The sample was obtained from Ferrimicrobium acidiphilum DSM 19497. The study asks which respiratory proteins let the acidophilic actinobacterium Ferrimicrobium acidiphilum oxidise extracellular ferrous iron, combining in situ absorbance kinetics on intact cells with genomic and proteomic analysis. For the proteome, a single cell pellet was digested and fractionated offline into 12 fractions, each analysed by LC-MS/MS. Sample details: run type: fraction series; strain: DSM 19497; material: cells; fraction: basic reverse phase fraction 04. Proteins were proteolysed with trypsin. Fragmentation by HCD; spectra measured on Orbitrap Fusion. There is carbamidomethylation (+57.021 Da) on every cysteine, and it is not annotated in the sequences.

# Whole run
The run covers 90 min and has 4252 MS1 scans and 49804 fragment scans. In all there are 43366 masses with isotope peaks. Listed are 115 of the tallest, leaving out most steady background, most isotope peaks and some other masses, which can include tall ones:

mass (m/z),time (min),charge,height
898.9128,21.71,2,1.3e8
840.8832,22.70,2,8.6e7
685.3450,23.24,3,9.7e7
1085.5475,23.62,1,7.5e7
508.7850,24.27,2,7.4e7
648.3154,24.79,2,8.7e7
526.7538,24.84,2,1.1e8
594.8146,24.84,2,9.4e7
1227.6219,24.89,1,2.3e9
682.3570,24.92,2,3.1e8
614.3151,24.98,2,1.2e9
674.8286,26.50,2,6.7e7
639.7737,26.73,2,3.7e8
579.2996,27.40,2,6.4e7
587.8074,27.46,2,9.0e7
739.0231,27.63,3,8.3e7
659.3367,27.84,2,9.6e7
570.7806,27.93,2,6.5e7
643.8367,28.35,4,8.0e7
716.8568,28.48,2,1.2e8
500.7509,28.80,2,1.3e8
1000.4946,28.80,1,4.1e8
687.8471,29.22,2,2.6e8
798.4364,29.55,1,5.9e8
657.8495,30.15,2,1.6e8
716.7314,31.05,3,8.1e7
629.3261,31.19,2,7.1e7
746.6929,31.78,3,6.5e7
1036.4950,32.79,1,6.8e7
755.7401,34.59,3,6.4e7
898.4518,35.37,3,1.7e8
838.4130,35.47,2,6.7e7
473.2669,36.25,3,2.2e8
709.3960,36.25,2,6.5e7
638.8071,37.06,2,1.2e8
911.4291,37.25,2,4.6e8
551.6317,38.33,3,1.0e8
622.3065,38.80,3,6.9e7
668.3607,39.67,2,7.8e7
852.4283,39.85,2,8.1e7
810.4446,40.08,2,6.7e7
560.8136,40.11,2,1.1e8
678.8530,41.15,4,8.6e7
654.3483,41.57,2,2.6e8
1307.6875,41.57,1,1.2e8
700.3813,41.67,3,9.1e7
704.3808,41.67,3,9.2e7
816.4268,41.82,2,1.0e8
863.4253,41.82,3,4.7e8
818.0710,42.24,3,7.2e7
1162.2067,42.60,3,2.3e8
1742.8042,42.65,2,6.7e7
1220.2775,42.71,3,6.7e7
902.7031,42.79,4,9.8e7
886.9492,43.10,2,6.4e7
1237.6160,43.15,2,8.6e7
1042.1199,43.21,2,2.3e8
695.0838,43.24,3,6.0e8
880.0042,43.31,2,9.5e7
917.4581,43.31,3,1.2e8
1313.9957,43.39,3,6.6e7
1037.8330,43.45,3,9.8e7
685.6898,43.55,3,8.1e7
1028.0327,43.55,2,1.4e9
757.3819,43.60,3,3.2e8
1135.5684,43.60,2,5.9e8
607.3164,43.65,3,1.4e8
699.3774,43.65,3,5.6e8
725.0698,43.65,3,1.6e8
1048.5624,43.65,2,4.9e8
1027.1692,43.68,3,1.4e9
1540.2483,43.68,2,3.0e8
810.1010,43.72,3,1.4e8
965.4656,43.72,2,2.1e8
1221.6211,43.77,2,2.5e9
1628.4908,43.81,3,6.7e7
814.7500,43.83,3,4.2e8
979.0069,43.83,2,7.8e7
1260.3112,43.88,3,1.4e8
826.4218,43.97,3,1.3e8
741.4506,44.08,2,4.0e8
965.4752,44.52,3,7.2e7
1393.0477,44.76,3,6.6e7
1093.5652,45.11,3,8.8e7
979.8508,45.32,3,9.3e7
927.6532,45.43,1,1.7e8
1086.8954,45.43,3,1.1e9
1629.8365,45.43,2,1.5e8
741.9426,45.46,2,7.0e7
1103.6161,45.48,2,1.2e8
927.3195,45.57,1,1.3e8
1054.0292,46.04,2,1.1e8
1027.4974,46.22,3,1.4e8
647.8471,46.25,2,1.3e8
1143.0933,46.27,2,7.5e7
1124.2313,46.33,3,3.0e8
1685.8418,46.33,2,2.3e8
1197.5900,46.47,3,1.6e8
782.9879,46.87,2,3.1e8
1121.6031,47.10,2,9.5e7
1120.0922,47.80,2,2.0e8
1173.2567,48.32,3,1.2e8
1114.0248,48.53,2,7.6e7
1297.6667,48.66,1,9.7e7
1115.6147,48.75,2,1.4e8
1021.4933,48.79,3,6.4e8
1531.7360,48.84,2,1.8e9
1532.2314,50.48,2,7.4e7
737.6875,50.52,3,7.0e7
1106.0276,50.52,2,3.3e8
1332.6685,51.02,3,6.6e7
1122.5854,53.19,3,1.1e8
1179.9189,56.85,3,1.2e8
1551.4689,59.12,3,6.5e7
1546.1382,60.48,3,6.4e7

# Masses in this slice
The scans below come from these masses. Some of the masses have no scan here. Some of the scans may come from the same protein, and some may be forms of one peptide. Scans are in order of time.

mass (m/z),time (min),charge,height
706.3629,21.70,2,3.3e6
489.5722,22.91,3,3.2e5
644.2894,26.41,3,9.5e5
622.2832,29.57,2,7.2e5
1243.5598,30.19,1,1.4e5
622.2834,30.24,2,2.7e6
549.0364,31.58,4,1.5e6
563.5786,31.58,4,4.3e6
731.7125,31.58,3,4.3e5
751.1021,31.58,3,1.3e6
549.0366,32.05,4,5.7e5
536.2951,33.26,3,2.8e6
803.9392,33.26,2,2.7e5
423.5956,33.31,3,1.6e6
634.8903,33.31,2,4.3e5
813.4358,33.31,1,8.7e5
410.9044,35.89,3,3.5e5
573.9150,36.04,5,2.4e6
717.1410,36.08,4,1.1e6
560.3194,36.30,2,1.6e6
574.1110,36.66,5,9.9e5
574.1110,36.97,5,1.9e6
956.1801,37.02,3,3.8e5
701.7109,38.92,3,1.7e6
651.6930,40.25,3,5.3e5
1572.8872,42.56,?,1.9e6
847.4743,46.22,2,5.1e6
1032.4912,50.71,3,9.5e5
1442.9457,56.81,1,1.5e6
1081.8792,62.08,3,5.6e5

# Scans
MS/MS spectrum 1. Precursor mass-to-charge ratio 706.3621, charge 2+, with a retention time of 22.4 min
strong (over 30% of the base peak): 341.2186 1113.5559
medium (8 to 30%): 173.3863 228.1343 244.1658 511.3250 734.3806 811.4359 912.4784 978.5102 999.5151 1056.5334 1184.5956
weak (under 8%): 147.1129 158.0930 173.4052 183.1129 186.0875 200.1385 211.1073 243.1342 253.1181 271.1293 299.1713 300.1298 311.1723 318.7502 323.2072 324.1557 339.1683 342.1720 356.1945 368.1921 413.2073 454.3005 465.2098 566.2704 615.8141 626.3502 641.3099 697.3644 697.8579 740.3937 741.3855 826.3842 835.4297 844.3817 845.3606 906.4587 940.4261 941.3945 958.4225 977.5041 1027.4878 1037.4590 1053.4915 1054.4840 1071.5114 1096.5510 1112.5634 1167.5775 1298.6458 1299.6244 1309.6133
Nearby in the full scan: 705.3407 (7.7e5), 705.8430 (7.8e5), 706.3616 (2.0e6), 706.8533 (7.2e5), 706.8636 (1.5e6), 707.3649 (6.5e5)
Potential peptides: unknown

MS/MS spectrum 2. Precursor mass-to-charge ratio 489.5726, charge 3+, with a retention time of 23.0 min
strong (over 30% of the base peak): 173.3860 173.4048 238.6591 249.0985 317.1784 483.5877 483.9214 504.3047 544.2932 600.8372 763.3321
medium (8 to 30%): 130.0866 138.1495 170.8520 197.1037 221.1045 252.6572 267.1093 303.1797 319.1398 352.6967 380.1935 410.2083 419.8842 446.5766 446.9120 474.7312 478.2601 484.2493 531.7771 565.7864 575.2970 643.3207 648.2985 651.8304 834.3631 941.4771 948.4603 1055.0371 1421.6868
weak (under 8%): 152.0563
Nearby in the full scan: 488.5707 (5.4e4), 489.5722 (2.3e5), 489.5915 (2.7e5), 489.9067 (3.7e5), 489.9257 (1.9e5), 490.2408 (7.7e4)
Potential peptides:
* LRPHEADELSHY, probability 99%
Protein: Glycine--tRNA ligase (glyQS, A0A0D8FUN0)
Peak annotations: 319.1398 -> y2+; 648.2985 -> y5+; 763.3321 -> y6+; 834.3631 -> y7+; 504.3047 -> b4+; 252.6572 -> b4++; 317.1784 -> b5++; 352.6967 -> b6++; 410.2083 -> b7++; 948.4603 -> b8+; 474.7312 -> b8++; 643.3207 -> b11++; 565.7864 -> b10-H2O++

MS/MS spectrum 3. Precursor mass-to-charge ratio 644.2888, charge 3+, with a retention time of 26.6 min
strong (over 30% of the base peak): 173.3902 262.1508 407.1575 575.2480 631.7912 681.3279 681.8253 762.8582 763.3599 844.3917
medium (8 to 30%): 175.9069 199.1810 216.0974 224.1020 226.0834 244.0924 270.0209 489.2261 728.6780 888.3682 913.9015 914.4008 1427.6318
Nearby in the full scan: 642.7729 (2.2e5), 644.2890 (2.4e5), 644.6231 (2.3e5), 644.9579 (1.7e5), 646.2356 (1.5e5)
Potential peptides:
* NEYYVLGDN[Deamidated]RGNSADSR, probability 55%
* NEYYVLGDNRGN[Deamidated]SADSR, probability 30%
* none of these, probability 15%
The doubt is over which residue is modified.
Protein: Signal peptidase I (sipT, A0A0D8FXK4)
Peak annotations for the first candidate: 262.1508 -> y2+; 489.2261 -> y9++; 575.2480 -> y11++; 631.7912 -> y12++; 681.3279 -> y13++; 762.8582 -> y14++; 844.3917 -> y15++; 244.0924 -> b2+; 407.1575 -> b3+; 226.0834 -> b2-H2O+; 216.0974 -> a2+; 681.8253 -> y13++ iso1; 763.3599 -> y14++ iso1

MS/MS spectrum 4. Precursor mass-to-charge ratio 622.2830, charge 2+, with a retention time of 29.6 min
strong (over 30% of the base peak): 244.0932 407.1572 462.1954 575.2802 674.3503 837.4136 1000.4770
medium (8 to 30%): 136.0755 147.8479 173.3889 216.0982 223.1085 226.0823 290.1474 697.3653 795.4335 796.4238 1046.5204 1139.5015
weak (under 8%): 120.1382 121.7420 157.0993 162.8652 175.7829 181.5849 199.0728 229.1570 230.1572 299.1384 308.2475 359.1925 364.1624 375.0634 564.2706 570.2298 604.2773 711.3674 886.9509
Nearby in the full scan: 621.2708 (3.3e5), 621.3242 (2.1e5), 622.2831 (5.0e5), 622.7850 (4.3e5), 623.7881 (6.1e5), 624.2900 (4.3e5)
Potential peptides:
* NEYYVLGDN[Deamidated]R, probability 99%
Protein: Signal peptidase I (sipT, A0A0D8FXK4)
Peak annotations: 290.1474 -> y2+; 462.1954 -> y4+; 575.2802 -> y5+; 674.3503 -> y6+; 837.4136 -> y7+; 1000.4770 -> y8+; 244.0932 -> b2+; 407.1572 -> b3+; 226.0823 -> b2-H2O+; 216.0982 -> a2+; 136.0755 -> Imm-Y

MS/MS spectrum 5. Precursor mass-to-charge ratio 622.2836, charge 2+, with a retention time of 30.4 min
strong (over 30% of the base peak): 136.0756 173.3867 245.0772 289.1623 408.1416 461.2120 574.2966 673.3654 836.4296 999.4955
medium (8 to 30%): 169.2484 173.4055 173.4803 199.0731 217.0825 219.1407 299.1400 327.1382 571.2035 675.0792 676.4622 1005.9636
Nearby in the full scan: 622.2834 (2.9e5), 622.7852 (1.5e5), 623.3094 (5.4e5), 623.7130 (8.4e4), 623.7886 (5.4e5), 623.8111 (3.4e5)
Potential peptides:
* N[Deamidated]EYYVLGDNR, probability 98%
Protein: Signal peptidase I (sipT, A0A0D8FXK4)
Peak annotations: 289.1623 -> y2+; 461.2120 -> y4+; 574.2966 -> y5+; 673.3654 -> y6+; 836.4296 -> y7+; 999.4955 -> y8+; 245.0772 -> b2+; 408.1416 -> b3+; 571.2035 -> b4+; 217.0825 -> a2+; 136.0756 -> Imm-Y

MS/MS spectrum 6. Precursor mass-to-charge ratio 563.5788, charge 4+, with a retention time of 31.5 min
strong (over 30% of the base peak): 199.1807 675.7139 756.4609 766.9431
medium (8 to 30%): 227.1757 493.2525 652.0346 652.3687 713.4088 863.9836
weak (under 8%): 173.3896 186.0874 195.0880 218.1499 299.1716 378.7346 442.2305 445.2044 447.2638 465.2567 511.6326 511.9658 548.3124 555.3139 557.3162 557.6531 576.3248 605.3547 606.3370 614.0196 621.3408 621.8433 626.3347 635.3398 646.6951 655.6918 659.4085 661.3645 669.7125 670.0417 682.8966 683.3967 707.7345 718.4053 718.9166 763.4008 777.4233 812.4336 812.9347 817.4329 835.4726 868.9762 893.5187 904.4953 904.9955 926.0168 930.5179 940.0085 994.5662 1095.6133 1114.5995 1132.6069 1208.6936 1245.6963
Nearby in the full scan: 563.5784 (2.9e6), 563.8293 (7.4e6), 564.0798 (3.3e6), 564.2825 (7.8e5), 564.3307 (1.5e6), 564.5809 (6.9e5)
Potential peptides:
* LLANLGHPAGVITTHPSAVIAAK, probability 99%
Protein: Glycerol-3-phosphate responsive antiterminator (FEAC_21430, A0A0D8FV75)
Peak annotations: 218.1499 -> y2+; 659.4085 -> y7+; 756.4609 -> y8+; 378.7346 -> y8++; 893.5187 -> y9+; 447.2638 -> y9++; 994.5662 -> y10+; 1095.6133 -> y11+; 548.3124 -> y11++; 1208.6936 -> y12+; 682.8966 -> y14++; 766.9431 -> y16++; 511.6326 -> y16+++; 835.4726 -> y17++; 557.3162 -> y17+++; 863.9836 -> y18++; 576.3248 -> y18+++; 614.0196 -> y19+++; 652.0346 -> y20+++; 675.7139 -> y21+++; 713.4088 -> y22+++; 227.1757 -> b2+; 199.1807 -> a2+; 186.0874 -> int AN; 195.0880 -> int GH; 299.1716 -> int LAN; 511.9658 -> y16+++ iso1; 557.6531 -> y17+++ iso1; 652.3687 -> y20+++ iso1; 683.3967 -> y14++ iso1

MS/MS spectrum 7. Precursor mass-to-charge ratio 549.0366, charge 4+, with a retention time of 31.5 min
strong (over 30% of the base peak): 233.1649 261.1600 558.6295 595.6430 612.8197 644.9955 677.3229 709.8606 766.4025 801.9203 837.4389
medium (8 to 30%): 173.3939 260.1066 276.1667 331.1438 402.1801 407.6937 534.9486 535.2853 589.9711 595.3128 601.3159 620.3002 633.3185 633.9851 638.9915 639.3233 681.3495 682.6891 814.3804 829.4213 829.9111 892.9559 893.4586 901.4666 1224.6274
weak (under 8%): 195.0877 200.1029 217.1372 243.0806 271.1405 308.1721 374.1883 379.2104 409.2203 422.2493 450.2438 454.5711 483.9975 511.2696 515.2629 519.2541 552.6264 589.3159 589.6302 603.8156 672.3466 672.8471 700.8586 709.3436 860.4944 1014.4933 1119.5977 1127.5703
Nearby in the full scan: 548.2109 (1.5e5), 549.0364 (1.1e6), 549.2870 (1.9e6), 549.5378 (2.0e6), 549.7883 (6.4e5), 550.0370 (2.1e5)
Potential peptides:
* FLMQAAIGHPLTVHGTGGQ[Deamidated]TR, probability 95%
Protein: NAD dependent epimerase/dehydratase family protein (FEAC_10160, A0A0D8FYD1)
Peak annotations: 276.1667 -> y2+; 519.2541 -> y5+; 620.3002 -> y6+; 677.3229 -> y7+; 814.3804 -> y8+; 407.6937 -> y8++; 1014.4933 -> y10+; 1127.5703 -> y11+; 1224.6274 -> y12+; 612.8197 -> y12++; 681.3495 -> y13++; 454.5711 -> y13+++; 709.8606 -> y14++; 766.4025 -> y15++; 511.2696 -> y15+++; 801.9203 -> y16++; 534.9486 -> y16+++; 837.4389 -> y17++; 558.6295 -> y17+++; 901.4666 -> y18++; 601.3159 -> y18+++; 644.9955 -> y19+++; 483.9975 -> y19++++; 682.6891 -> y20+++; 261.1600 -> b2+; 603.8156 -> y12-H2O++; 672.3466 -> y13-H2O++; 700.8586 -> y14-H2O++; 892.9559 -> y18-NH3++; 374.1883 -> b3-H2O+; 233.1649 -> a2+; 195.0877 -> int GH; 200.1029 -> int QA; 260.1066 -> int MQ; 271.1405 -> int QAA; 308.1721 -> int IGH; 331.1438 -> int MQA; 379.2104 -> int AIGH; 402.1801 -> int MQAA; 535.2853 -> y16+++ iso1; 672.8471 -> y13-H2O++ iso1; 893.4586 -> y18-NH3++ iso1

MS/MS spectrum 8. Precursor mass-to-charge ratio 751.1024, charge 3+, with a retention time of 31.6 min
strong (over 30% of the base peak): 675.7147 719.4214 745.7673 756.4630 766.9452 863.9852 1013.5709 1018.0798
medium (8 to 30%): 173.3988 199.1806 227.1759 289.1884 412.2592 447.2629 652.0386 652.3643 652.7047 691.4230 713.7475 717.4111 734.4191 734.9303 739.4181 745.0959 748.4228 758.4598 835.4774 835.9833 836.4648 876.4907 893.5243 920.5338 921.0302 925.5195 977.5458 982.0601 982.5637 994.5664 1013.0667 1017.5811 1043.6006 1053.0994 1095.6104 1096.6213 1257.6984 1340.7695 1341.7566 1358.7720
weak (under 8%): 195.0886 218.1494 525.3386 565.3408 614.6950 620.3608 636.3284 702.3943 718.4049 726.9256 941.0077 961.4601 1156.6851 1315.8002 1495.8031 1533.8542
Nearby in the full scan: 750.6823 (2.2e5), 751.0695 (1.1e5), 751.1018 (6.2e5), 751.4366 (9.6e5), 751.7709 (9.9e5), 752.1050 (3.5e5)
The same neutral mass as scan 6, at another charge and at about the same time. The peaks in common include that scan's y9++, y10+, y11+, y16++, y17++, y18++, y20+++ and y21+++.
Potential peptides:
* LLANLGHPAGVITTHPSAVIAAK, probability 99%
Protein: Glycerol-3-phosphate responsive antiterminator (FEAC_21430, A0A0D8FV75)
Peak annotations: 218.1494 -> y2+; 289.1884 -> y3+; 756.4630 -> y8+; 893.5243 -> y9+; 447.2629 -> y9++; 994.5664 -> y10+; 1095.6104 -> y11+; 766.9452 -> y16++; 835.4774 -> y17++; 863.9852 -> y18++; 920.5338 -> y19++; 977.5458 -> y20++; 652.0386 -> y20+++; 1013.0667 -> y21++; 675.7147 -> y21+++; 227.1759 -> b2+; 412.2592 -> b4+; 525.3386 -> b5+; 719.4214 -> b7+; 1043.6006 -> b11+; 1156.6851 -> b12+; 1358.7720 -> b14+; 748.4228 -> b15++; 925.5195 -> b19++; 982.0601 -> b20++; 1017.5811 -> b21++; 1053.0994 -> b22++; 876.4907 -> y9-NH3+; 565.3408 -> b6-NH3+; 702.3943 -> b7-NH3+; 620.3608 -> b13-H2O++; 1340.7695 -> b14-H2O+; 1341.7566 -> b14-NH3+; 739.4181 -> b15-H2O++; 199.1806 -> a2+; 691.4230 -> a7+; 745.0959 -> prec-H2O+++; 195.0886 -> int GH; 921.0302 -> y19++ iso1; 982.5637 -> b20++ iso1; 1013.5709 -> y21++ iso1; 1018.0798 -> b21++ iso1; 1096.6213 -> y11+ iso1

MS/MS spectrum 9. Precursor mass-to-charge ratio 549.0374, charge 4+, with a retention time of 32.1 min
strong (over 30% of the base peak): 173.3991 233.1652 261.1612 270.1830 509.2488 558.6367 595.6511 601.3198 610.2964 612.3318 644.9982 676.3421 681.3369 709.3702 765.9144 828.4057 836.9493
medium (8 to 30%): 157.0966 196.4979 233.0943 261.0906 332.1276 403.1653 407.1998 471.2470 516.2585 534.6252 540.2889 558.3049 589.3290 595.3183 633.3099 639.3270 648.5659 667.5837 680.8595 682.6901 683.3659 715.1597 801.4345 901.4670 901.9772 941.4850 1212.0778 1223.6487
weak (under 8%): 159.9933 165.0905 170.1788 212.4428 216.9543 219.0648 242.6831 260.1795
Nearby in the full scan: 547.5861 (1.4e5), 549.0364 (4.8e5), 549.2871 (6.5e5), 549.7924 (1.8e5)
The same precursor as scan 7. A modification may sit on another residue here, which would move the fragments between the two sites. Recurring here: that scan's b2+, y18++, y18+++, y19+++ and y20+++.
Potential peptides:
* FLMQ[Deamidated]AAIGHPLTVHGTGGQTR, probability 90%
* FLMQAAIGHPLTVHGTGGQTR picked at isotope +1, probability 5%
A deamidated peptide is hard to tell from a heavier isotope of the unmodified one.
Protein: NAD dependent epimerase/dehydratase family protein (FEAC_10160, A0A0D8FYD1)
Peak annotations for the first candidate: 676.3421 -> y7+; 407.1998 -> y8++; 1223.6487 -> y12+; 612.3318 -> y12++; 680.8595 -> y13++; 709.3702 -> y14++; 765.9144 -> y15++; 801.4345 -> y16++; 534.6252 -> y16+++; 836.9493 -> y17++; 558.3049 -> y17+++; 901.4670 -> y18++; 601.3198 -> y18+++; 644.9982 -> y19+++; 682.6901 -> y20+++; 261.1612 -> b2+; 233.1652 -> a2+; 233.0943 -> int MQ[Deamidated]-CO; 261.0906 -> int MQ[Deamidated]; 332.1276 -> int MQ[Deamidated]A; 403.1653 -> int MQ[Deamidated]AA; 558.6367 -> y17+++ iso1

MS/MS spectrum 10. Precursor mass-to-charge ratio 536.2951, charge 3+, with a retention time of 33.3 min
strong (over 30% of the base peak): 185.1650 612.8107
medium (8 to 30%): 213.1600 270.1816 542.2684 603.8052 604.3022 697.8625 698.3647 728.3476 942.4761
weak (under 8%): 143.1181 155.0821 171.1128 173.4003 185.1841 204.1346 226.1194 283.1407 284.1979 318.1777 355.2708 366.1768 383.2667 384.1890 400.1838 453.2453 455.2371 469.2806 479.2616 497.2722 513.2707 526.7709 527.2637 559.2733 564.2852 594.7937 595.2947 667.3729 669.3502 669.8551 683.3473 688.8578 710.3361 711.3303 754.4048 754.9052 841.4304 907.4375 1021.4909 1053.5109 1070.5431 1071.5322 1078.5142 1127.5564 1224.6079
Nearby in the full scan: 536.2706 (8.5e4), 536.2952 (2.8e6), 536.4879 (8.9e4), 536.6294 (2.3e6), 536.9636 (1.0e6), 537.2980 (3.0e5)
Potential peptides:
* VIGLPGQTIWSHNGK, probability 99%
Protein: Signal peptidase I (sipT, A0A0D8FXK4)
Peak annotations: 204.1346 -> y2+; 318.1777 -> y3+; 455.2371 -> y4+; 542.2684 -> y5+; 728.3476 -> y6+; 841.4304 -> y7+; 942.4761 -> y8+; 1070.5431 -> y9+; 1127.5564 -> y10+; 564.2852 -> y10++; 1224.6079 -> y11+; 612.8107 -> y11++; 669.3502 -> y12++; 697.8625 -> y13++; 754.4048 -> y14++; 213.1600 -> b2+; 270.1816 -> b3+; 383.2667 -> b4+; 710.3361 -> y6-H2O+; 1053.5109 -> y9-NH3+; 526.7709 -> y9-H2O++; 527.2637 -> y9-NH3++; 603.8052 -> y11-H2O++; 604.3022 -> y11-NH3++; 688.8578 -> y13-H2O++; 185.1650 -> a2+; 355.2708 -> a4+; 143.1181 -> int IG-CO; 155.0821 -> int PG; 171.1128 -> int IG; 283.1407 -> int PGQ; 284.1979 -> int IGL; 384.1890 -> int PGQT; 497.2722 -> int PGQTI; 683.3473 -> int PGQTIW; 669.8551 -> y12++ iso1; 698.3647 -> y13++ iso1; 754.9052 -> y14++ iso1

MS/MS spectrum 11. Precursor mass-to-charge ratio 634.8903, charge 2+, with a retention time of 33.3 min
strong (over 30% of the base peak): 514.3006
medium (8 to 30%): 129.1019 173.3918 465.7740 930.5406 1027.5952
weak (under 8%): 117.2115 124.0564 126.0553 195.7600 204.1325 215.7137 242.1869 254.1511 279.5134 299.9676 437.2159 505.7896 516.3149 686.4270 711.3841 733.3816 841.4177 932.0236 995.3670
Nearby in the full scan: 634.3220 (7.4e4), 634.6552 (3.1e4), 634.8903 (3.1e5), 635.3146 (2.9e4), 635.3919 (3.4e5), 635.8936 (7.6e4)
Potential peptides:
* LKPPFGIAQLGK, probability 90%
Protein: Glycine--tRNA ligase (glyQS, A0A0D8FUN0)
Peak annotations: 204.1325 -> y2+; 516.3149 -> y5+; 686.4270 -> y7+; 930.5406 -> y9+; 465.7740 -> y9++; 1027.5952 -> y10+; 514.3006 -> y10++; 242.1869 -> b2+; 129.1019 -> y1-H2O+; 505.7896 -> y10-NH3++

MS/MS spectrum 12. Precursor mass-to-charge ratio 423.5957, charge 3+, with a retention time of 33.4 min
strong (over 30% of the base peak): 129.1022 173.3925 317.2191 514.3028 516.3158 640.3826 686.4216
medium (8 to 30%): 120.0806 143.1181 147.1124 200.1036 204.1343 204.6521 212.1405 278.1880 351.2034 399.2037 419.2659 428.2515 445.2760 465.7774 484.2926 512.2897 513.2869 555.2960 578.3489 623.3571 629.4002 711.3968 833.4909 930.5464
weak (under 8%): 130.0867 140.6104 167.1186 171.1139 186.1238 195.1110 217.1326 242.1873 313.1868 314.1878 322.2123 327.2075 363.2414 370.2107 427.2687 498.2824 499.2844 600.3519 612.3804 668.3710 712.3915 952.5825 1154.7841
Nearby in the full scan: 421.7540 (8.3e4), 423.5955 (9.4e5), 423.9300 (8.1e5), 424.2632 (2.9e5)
The same neutral mass as scan 11, at another charge and at about the same time. The peaks in common include that scan's b2+, y2+, y5+, y7+, y9+, y9++ and y10++.
Potential peptides:
* LKPPFGIAQLGK, probability 99%
Protein: Glycine--tRNA ligase (glyQS, A0A0D8FUN0)
Peak annotations: 147.1124 -> y1+; 204.1343 -> y2+; 317.2191 -> y3+; 445.2760 -> y4+; 516.3158 -> y5+; 629.4002 -> y6+; 686.4216 -> y7+; 833.4909 -> y8+; 930.5464 -> y9+; 465.7774 -> y9++; 514.3028 -> y10++; 578.3489 -> y11++; 242.1873 -> b2+; 640.3826 -> b6+; 129.1022 -> y1-H2O+; 130.0867 -> y1-NH3+; 186.1238 -> y2-H2O+; 427.2687 -> y4-H2O+; 428.2515 -> y4-NH3+; 499.2844 -> y5-NH3+; 322.2123 -> b3-NH3+; 419.2659 -> b4-NH3+; 623.3571 -> b6-NH3+; 143.1181 -> int GI-CO; 171.1139 -> int GI; 200.1036 -> int AQ; 313.1868 -> int IAQ; 370.2107 -> int GIAQ; 399.2037 -> int PPFG; 512.2897 -> int PPFGI; 120.0806 -> Imm-F

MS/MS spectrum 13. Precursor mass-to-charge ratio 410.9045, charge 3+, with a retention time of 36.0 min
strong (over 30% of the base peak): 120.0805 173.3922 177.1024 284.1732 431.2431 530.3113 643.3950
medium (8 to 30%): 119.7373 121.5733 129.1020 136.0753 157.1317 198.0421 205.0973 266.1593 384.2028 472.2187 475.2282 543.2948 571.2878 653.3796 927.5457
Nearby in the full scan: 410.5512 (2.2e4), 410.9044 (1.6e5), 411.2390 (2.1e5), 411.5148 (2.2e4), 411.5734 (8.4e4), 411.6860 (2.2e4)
Potential peptides:
* VGFGNIIVFHK, probability 99%
Protein: Signal peptidase I (sipT, A0A0D8FXK4)
Peak annotations: 284.1732 -> y2+; 431.2431 -> y3+; 530.3113 -> y4+; 643.3950 -> y5+; 927.5457 -> y8+; 475.2282 -> b5+; 571.2878 -> b6-NH3+; 129.1020 -> a2+; 177.1024 -> int GF-CO; 205.0973 -> int GF; 384.2028 -> int VFH; 120.0805 -> Imm-F

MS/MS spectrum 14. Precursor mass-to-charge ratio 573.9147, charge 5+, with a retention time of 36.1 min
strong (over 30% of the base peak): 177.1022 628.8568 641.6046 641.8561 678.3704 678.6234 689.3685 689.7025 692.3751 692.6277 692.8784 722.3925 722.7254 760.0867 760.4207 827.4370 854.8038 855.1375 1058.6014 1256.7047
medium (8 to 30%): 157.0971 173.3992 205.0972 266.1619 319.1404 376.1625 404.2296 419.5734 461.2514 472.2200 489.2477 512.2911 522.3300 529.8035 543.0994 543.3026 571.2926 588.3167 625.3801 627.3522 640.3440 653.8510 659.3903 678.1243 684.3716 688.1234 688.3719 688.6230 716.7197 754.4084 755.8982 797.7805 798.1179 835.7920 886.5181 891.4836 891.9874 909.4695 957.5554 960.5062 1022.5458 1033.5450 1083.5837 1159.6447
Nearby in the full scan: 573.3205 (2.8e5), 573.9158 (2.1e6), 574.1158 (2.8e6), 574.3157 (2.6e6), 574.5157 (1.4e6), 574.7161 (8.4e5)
Potential peptides:
* VGFGNIIVFHKPANDPTTANIHYLVK, probability 99%
Protein: Signal peptidase I (sipT, A0A0D8FXK4)
Peak annotations: 522.3300 -> y4+; 659.3903 -> y5+; 886.5181 -> y7+; 957.5554 -> y8+; 1058.6014 -> y9+; 529.8035 -> y9++; 1159.6447 -> y10+; 1256.7047 -> y11+; 628.8568 -> y11++; 419.5734 -> y11+++; 827.4370 -> y15++; 891.4836 -> y16++; 640.3440 -> y17+++; 1033.5450 -> y18++; 689.3685 -> y18+++; 722.3925 -> y19+++; 760.0867 -> y20+++; 797.7805 -> y21+++; 835.7920 -> y22+++; 854.8038 -> y23+++; 157.0971 -> b2+; 588.3167 -> b6+; 571.2926 -> b6-NH3+; 684.3716 -> b7-NH3+; 319.1404 -> int FGN; 376.1625 -> int GFGN; 689.7025 -> y18+++ iso1; 722.7254 -> y19+++ iso1; 760.4207 -> y20+++ iso1; 798.1179 -> y21+++ iso1; 855.1375 -> y23+++ iso1; 891.9874 -> y16++ iso1

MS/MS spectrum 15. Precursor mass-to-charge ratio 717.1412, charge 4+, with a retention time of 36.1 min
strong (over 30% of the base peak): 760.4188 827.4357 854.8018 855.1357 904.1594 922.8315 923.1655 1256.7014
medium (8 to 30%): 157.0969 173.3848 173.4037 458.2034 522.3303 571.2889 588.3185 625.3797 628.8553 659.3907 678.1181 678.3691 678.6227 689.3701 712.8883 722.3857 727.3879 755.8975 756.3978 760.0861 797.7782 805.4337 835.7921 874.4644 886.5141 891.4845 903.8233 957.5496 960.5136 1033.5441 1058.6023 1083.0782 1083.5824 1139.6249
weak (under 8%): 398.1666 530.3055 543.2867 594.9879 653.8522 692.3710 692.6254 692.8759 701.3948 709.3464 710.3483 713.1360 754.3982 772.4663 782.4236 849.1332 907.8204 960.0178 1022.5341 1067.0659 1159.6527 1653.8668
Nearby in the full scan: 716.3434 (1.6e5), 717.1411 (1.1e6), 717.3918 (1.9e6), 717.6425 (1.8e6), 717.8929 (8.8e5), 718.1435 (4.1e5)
Same neutral mass as scan 14, in a different charge state and at about the same time. The peaks in common include that scan's y16++, y18++, y18+++, y19+++, y20+++, y21+++, y22+++ and y23+++.
Potential peptides:
* VGFGNIIVFHKPANDPTTANIHYLVK, probability 99%
Protein: Signal peptidase I (sipT, A0A0D8FXK4)
Peak annotations: 522.3303 -> y4+; 659.3907 -> y5+; 772.4663 -> y6+; 886.5141 -> y7+; 957.5496 -> y8+; 1058.6023 -> y9+; 1159.6527 -> y10+; 1256.7014 -> y11+; 628.8553 -> y11++; 1653.8668 -> y15+; 827.4357 -> y15++; 891.4845 -> y16++; 960.0178 -> y17++; 1033.5441 -> y18++; 689.3701 -> y18+++; 1083.0782 -> y19++; 722.3857 -> y19+++; 1139.6249 -> y20++; 760.0861 -> y20+++; 797.7782 -> y21+++; 835.7921 -> y22+++; 854.8018 -> y23+++; 903.8233 -> y24+++; 678.1181 -> y24++++; 922.8315 -> y25+++; 692.3710 -> y25++++; 157.0969 -> b2+; 588.3185 -> b6+; 701.3948 -> b7+; 805.4337 -> b15++; 458.2034 -> b5-NH3+; 571.2889 -> b6-NH3+; 712.8883 -> prec-NH3++++; 398.1666 -> int PAND; 678.3691 -> y24++++ iso1; 678.6227 -> y24++++ iso2; 692.6254 -> y25++++ iso1; 692.8759 -> y25++++ iso2; 713.1360 -> prec-NH3++++ iso1; 760.4188 -> y20+++ iso1; 855.1357 -> y23+++ iso1; 904.1594 -> y24+++ iso1; 923.1655 -> y25+++ iso1; 960.5136 -> y17++ iso1; 1083.5824 -> y19++ iso1

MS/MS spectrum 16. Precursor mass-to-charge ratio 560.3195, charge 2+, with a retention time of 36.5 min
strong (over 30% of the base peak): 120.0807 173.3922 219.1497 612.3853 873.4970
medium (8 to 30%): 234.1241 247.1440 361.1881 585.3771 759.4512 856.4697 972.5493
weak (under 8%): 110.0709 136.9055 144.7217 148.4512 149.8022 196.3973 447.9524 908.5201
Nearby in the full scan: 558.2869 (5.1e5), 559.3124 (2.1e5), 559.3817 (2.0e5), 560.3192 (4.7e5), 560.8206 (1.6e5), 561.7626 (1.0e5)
Potential peptides:
* FVNFPLVQR, probability 99%
Protein: Glycine--tRNA ligase (glyQS, A0A0D8FUN0)
Peak annotations: 612.3853 -> y5+; 759.4512 -> y6+; 873.4970 -> y7+; 247.1440 -> b2+; 361.1881 -> b3+; 856.4697 -> y7-NH3+; 219.1497 -> a2+; 120.0807 -> Imm-F

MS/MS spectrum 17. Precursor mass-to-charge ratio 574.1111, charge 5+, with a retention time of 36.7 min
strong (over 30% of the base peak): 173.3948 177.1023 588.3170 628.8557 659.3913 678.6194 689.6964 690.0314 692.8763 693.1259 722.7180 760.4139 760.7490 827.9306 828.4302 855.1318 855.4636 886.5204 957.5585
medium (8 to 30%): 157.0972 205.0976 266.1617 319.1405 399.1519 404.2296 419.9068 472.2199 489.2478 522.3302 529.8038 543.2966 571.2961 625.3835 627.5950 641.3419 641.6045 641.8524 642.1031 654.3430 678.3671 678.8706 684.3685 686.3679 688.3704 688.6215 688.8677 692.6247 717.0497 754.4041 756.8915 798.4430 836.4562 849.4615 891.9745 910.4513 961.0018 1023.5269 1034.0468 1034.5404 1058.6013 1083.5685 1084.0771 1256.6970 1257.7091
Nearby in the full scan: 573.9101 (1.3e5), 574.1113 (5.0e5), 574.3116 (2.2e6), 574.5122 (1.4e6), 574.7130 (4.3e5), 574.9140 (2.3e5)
Compared with scan 14, this peptide measures about 0.98 Da heavier. Shared peaks include that scan's y4+, y5+, y7+, y8+, y9+, y9++, y11+ and y11++. Shifted by that mass, divided by the ion's charge: that scan's y15++ to 827.9306, y16++ to 891.9745, y18++ to 1034.0468, y18+++ to 689.6964, y19+++ to 722.7180.
Potential peptides:
* VGFGNIIVFHKPAN[Deamidated]DPTTANIHYLVK, probability 95%
Protein: Signal peptidase I (sipT, A0A0D8FXK4)
Peak annotations: 522.3302 -> y4+; 659.3913 -> y5+; 886.5204 -> y7+; 957.5585 -> y8+; 1058.6013 -> y9+; 529.8038 -> y9++; 1256.6970 -> y11+; 628.8557 -> y11++; 686.3679 -> y12++; 827.9306 -> y15++; 891.9745 -> y16++; 1034.0468 -> y18++; 689.6964 -> y18+++; 1083.5685 -> y19++; 722.7180 -> y19+++; 760.4139 -> y20+++; 855.1318 -> y23+++; 157.0972 -> b2+; 588.3170 -> b6+; 571.2961 -> b6-NH3+; 684.3685 -> b7-NH3+; 319.1405 -> int FGN; 399.1519 -> int PAN[Deamidated]D; 690.0314 -> y18+++ iso1; 760.7490 -> y20+++ iso1; 828.4302 -> y15++ iso1; 855.4636 -> y23+++ iso1; 1034.5404 -> y18++ iso1; 1084.0771 -> y19++ iso1; 1257.7091 -> y11+ iso1

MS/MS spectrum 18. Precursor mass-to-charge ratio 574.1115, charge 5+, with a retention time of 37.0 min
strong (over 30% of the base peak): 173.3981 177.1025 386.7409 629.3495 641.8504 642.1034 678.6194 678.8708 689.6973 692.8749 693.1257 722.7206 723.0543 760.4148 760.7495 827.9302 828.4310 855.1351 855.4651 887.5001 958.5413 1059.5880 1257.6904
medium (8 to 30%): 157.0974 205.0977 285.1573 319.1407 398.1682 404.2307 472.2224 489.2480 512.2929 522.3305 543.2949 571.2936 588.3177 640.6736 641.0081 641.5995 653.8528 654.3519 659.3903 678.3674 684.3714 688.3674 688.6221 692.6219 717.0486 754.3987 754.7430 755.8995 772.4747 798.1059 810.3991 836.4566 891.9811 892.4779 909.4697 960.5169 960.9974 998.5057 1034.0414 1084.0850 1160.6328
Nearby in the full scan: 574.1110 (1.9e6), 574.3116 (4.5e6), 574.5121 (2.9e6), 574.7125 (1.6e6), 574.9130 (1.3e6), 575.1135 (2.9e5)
Same precursor as scan 17 and at about the same time. A modification may sit on another residue here, which would move the fragments between the two sites. Recurring here: that scan's y5+, y15++, y16++, y18++, y18+++, y19+++, y20+++ and y23+++.
Potential peptides:
* VGFGNIIVFHKPANDPTTAN[Deamidated]IHYLVK, probability 99%
Protein: Signal peptidase I (sipT, A0A0D8FXK4)
Peak annotations: 522.3305 -> y4+; 659.3903 -> y5+; 772.4747 -> y6+; 386.7409 -> y6++; 887.5001 -> y7+; 958.5413 -> y8+; 1059.5880 -> y9+; 1160.6328 -> y10+; 1257.6904 -> y11+; 629.3495 -> y11++; 827.9302 -> y15++; 891.9811 -> y16++; 640.6736 -> y17+++; 1034.0414 -> y18++; 689.6973 -> y18+++; 722.7206 -> y19+++; 760.4148 -> y20+++; 798.1059 -> y21+++; 855.1351 -> y23+++; 157.0974 -> b2+; 588.3177 -> b6+; 571.2936 -> b6-NH3+; 684.3714 -> b7-NH3+; 285.1573 -> int GNI; 319.1407 -> int FGN; 398.1682 -> int PAND; 641.0081 -> y17+++ iso1; 723.0543 -> y19+++ iso1; 760.7495 -> y20+++ iso1; 828.4310 -> y15++ iso1; 855.4651 -> y23+++ iso1; 892.4779 -> y16++ iso1

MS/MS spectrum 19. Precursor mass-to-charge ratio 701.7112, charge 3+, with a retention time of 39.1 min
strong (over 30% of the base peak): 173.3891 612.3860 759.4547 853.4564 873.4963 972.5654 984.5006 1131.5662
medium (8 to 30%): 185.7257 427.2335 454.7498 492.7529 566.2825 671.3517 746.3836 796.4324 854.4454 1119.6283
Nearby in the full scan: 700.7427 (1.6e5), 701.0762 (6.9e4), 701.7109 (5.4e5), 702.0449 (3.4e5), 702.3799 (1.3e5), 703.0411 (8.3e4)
Relative to scan 16, the neutral mass is about 983.49 Da heavier. The peaks in common include scan 16's y5+, y6+ and y7+.
Potential peptides:
* LRPETAQGMFVNFPLVQR, probability 90%
Protein: Glycine--tRNA ligase (glyQS, A0A0D8FUN0)
Peak annotations: 612.3860 -> y5+; 759.4547 -> y6+; 873.4963 -> y7+; 972.5654 -> y8+; 1119.6283 -> y9+; 796.4324 -> b7+; 853.4564 -> b8+; 427.2335 -> b8++; 984.5006 -> b9+; 492.7529 -> b9++; 1131.5662 -> b10+; 566.2825 -> b10++; 746.3836 -> b13++

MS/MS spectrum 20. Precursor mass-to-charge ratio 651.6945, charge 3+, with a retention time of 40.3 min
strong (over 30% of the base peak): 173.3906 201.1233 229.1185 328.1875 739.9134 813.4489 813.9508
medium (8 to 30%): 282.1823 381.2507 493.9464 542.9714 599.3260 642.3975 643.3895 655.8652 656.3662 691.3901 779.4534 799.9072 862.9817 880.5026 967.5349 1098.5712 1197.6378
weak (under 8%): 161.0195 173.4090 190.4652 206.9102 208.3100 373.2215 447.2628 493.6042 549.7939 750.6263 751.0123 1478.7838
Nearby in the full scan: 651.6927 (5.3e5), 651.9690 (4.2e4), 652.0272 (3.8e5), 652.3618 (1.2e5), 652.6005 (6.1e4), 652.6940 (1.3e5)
Potential peptides:
* VEVFPAIVMSTHPLASVR, probability 99%
Protein: Homoserine dehydrogenase (hom, A0A0D8FWB7)
Peak annotations: 642.3975 -> y6+; 779.4534 -> y7+; 880.5026 -> y8+; 967.5349 -> y9+; 1098.5712 -> y10+; 549.7939 -> y10++; 1197.6378 -> y11+; 599.3260 -> y11++; 655.8652 -> y12++; 691.3901 -> y13++; 739.9134 -> y14++; 813.4489 -> y15++; 862.9817 -> y16++; 229.1185 -> b2+; 328.1875 -> b3+; 201.1233 -> a2+; 282.1823 -> int PAI; 381.2507 -> int PAIV; 656.3662 -> y12++ iso1; 813.9508 -> y15++ iso1

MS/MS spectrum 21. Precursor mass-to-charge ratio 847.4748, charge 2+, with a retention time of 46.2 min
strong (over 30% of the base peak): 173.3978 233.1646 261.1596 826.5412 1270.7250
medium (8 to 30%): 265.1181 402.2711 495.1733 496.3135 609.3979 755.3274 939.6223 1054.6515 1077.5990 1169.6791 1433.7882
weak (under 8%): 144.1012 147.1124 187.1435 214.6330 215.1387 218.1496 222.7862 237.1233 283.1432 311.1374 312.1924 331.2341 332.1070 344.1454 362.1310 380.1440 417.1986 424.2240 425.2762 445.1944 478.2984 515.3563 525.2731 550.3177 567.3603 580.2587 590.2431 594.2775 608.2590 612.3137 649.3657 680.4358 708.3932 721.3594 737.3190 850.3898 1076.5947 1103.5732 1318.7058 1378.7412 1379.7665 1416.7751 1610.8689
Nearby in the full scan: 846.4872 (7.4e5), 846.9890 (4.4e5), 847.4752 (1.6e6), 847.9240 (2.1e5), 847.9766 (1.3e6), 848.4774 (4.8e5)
Potential peptides:
* LFYTDDIPTLIAIAK, probability 99%
Protein: Protease synthase and sporulation protein PAI 2 (paiB, A0A0D8FRE6)
Peak annotations: 147.1124 -> y1+; 218.1496 -> y2+; 331.2341 -> y3+; 402.2711 -> y4+; 515.3563 -> y5+; 826.5412 -> y8+; 939.6223 -> y9+; 1054.6515 -> y10+; 1169.6791 -> y11+; 1270.7250 -> y12+; 1433.7882 -> y13+; 261.1596 -> b2+; 424.2240 -> b3+; 525.2731 -> b4+; 755.3274 -> b6+; 1416.7751 -> y13-NH3+; 708.3932 -> y13-H2O++; 737.3190 -> b6-H2O+; 850.3898 -> b7-H2O+; 233.1646 -> a2+; 187.1435 -> int TL-CO; 215.1387 -> int TL; 237.1233 -> int YT-CO; 265.1181 -> int YT; 283.1432 -> int FY-CO; 311.1374 -> int FY; 312.1924 -> int IPT; 332.1070 -> int TDD; 344.1454 -> int DDI; 380.1440 -> int YTD; 425.2762 -> int IPTL; 445.1944 -> int TDDI; 495.1733 -> int YTDD; 496.3135 -> int PTLIA; 609.3979 -> int PTLIAI

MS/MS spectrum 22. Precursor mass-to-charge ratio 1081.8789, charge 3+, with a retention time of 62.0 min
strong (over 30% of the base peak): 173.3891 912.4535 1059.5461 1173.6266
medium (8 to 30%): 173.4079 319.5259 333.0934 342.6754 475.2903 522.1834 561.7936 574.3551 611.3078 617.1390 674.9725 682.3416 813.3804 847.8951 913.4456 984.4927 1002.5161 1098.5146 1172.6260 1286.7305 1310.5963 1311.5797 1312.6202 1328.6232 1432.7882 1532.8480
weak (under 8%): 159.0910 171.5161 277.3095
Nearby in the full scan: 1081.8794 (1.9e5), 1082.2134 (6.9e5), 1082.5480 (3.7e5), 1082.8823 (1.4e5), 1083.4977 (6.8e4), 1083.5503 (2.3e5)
Potential peptides:
* DPADVLAMVADTEPTWVFLLGGNAGEVLGASK, probability 90%
Protein: Glycerol-3-phosphate responsive antiterminator (FEAC_21430, A0A0D8FV75)
Peak annotations: 475.2903 -> y5+; 574.3551 -> y6+; 1002.5161 -> y11+; 1059.5461 -> y12+; 1172.6260 -> y13+; 1432.7882 -> y15+; 611.3078 -> b6+; 682.3416 -> b7+; 813.3804 -> b8+; 912.4535 -> b9+; 1098.5146 -> b11+; 1328.6232 -> b13+; 984.4927 -> y11-H2O+; 1310.5963 -> b13-H2O+; 159.0910 -> Imm-W

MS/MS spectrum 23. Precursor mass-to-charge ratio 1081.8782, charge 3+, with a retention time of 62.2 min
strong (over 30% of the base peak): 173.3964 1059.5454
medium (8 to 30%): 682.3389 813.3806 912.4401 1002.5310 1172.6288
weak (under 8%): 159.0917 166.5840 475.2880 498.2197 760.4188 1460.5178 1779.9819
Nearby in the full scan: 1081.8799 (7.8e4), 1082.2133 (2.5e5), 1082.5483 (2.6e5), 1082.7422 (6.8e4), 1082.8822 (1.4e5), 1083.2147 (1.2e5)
The same precursor as scan 22 and at about the same time. Recurring here: scan 22's b7+, b8+, b9+, y5+, y11+, y12+ and y13+.
Potential peptides:
* DPADVLAMVADTEPTWVFLLGGNAGEVLGASK, probability 90%
Protein: Glycerol-3-phosphate responsive antiterminator (FEAC_21430, A0A0D8FV75)
Peak annotations: 475.2880 -> y5+; 760.4188 -> y8+; 1002.5310 -> y11+; 1059.5454 -> y12+; 1172.6288 -> y13+; 498.2197 -> b5+; 682.3389 -> b7+; 813.3806 -> b8+; 912.4401 -> b9+; 159.0917 -> Imm-W

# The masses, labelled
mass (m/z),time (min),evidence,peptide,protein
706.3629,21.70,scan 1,no label,-
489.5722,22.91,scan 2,LRPHEADELSHY,glyQS
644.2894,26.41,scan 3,NEYYVLGDN[Deamidated]RGNSADSR (site uncertain),sipT
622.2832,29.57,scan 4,NEYYVLGDN[Deamidated]R,sipT
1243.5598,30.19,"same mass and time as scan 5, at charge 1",N[Deamidated]EYYVLGDNR,sipT
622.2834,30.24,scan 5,N[Deamidated]EYYVLGDNR,sipT
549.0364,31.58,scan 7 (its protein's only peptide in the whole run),FLMQAAIGHPLTVHGTGGQ[Deamidated]TR,NAD dependent epimerase/dehydratase family protein (A0A0D8FYD1) (rests on one peptide)
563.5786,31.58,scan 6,LLANLGHPAGVITTHPSAVIAAK,Glycerol-3-phosphate responsive antiterminator (A0A0D8FV75)
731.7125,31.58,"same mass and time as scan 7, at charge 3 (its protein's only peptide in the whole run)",FLMQAAIGHPLTVHGTGGQ[Deamidated]TR,NAD dependent epimerase/dehydratase family protein (A0A0D8FYD1) (rests on one peptide)
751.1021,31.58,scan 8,LLANLGHPAGVITTHPSAVIAAK,Glycerol-3-phosphate responsive antiterminator (A0A0D8FV75)
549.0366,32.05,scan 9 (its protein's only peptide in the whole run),FLMQ[Deamidated]AAIGHPLTVHGTGGQTR,NAD dependent epimerase/dehydratase family protein (A0A0D8FYD1) (rests on one peptide)
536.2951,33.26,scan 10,VIGLPGQTIWSHNGK,sipT
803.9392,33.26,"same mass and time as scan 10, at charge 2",VIGLPGQTIWSHNGK,sipT
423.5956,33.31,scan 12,LKPPFGIAQLGK,glyQS
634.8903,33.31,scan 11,LKPPFGIAQLGK,glyQS
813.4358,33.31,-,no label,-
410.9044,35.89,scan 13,VGFGNIIVFHK,sipT
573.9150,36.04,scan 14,VGFGNIIVFHKPANDPTTANIHYLVK,sipT
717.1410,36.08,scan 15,VGFGNIIVFHKPANDPTTANIHYLVK,sipT
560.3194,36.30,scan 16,FVNFPLVQR,glyQS
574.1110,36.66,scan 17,VGFGNIIVFHKPAN[Deamidated]DPTTANIHYLVK,sipT
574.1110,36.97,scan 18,VGFGNIIVFHKPANDPTTAN[Deamidated]IHYLVK,sipT
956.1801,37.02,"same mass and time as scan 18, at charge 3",VGFGNIIVFHKPANDPTTAN[Deamidated]IHYLVK,sipT
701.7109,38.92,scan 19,LRPETAQGMFVNFPLVQR,glyQS
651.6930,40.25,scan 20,VEVFPAIVMSTHPLASVR,hom
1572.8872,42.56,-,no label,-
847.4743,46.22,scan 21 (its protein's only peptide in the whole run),LFYTDDIPTLIAIAK,paiB (rests on one peptide)
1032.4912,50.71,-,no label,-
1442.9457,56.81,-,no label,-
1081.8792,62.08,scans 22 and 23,DPADVLAMVADTEPTWVFLLGGNAGEVLGASK,Glycerol-3-phosphate responsive antiterminator (A0A0D8FV75)

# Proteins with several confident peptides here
- Scans 2, 11, 12, 16 and 19: 4 peptides of Glycine--tRNA ligase (glyQS, A0A0D8FUN0). These scans cover residues 142-159, 163-174 and 233-244 of its 444 residues.
- Scans 3, 4, 5, 10, 13, 14, 15, 17 and 18: 5 peptides of Signal peptidase I (sipT, A0A0D8FXK4). These scans cover residues 76-101, 103-117 and 152-168 of its 195 residues.
- Scans 6, 8, 22 and 23: 2 peptides of Glycerol-3-phosphate responsive antiterminator (FEAC_21430, A0A0D8FV75). These scans cover residues 22-53 and 81-103 of its 196 residues.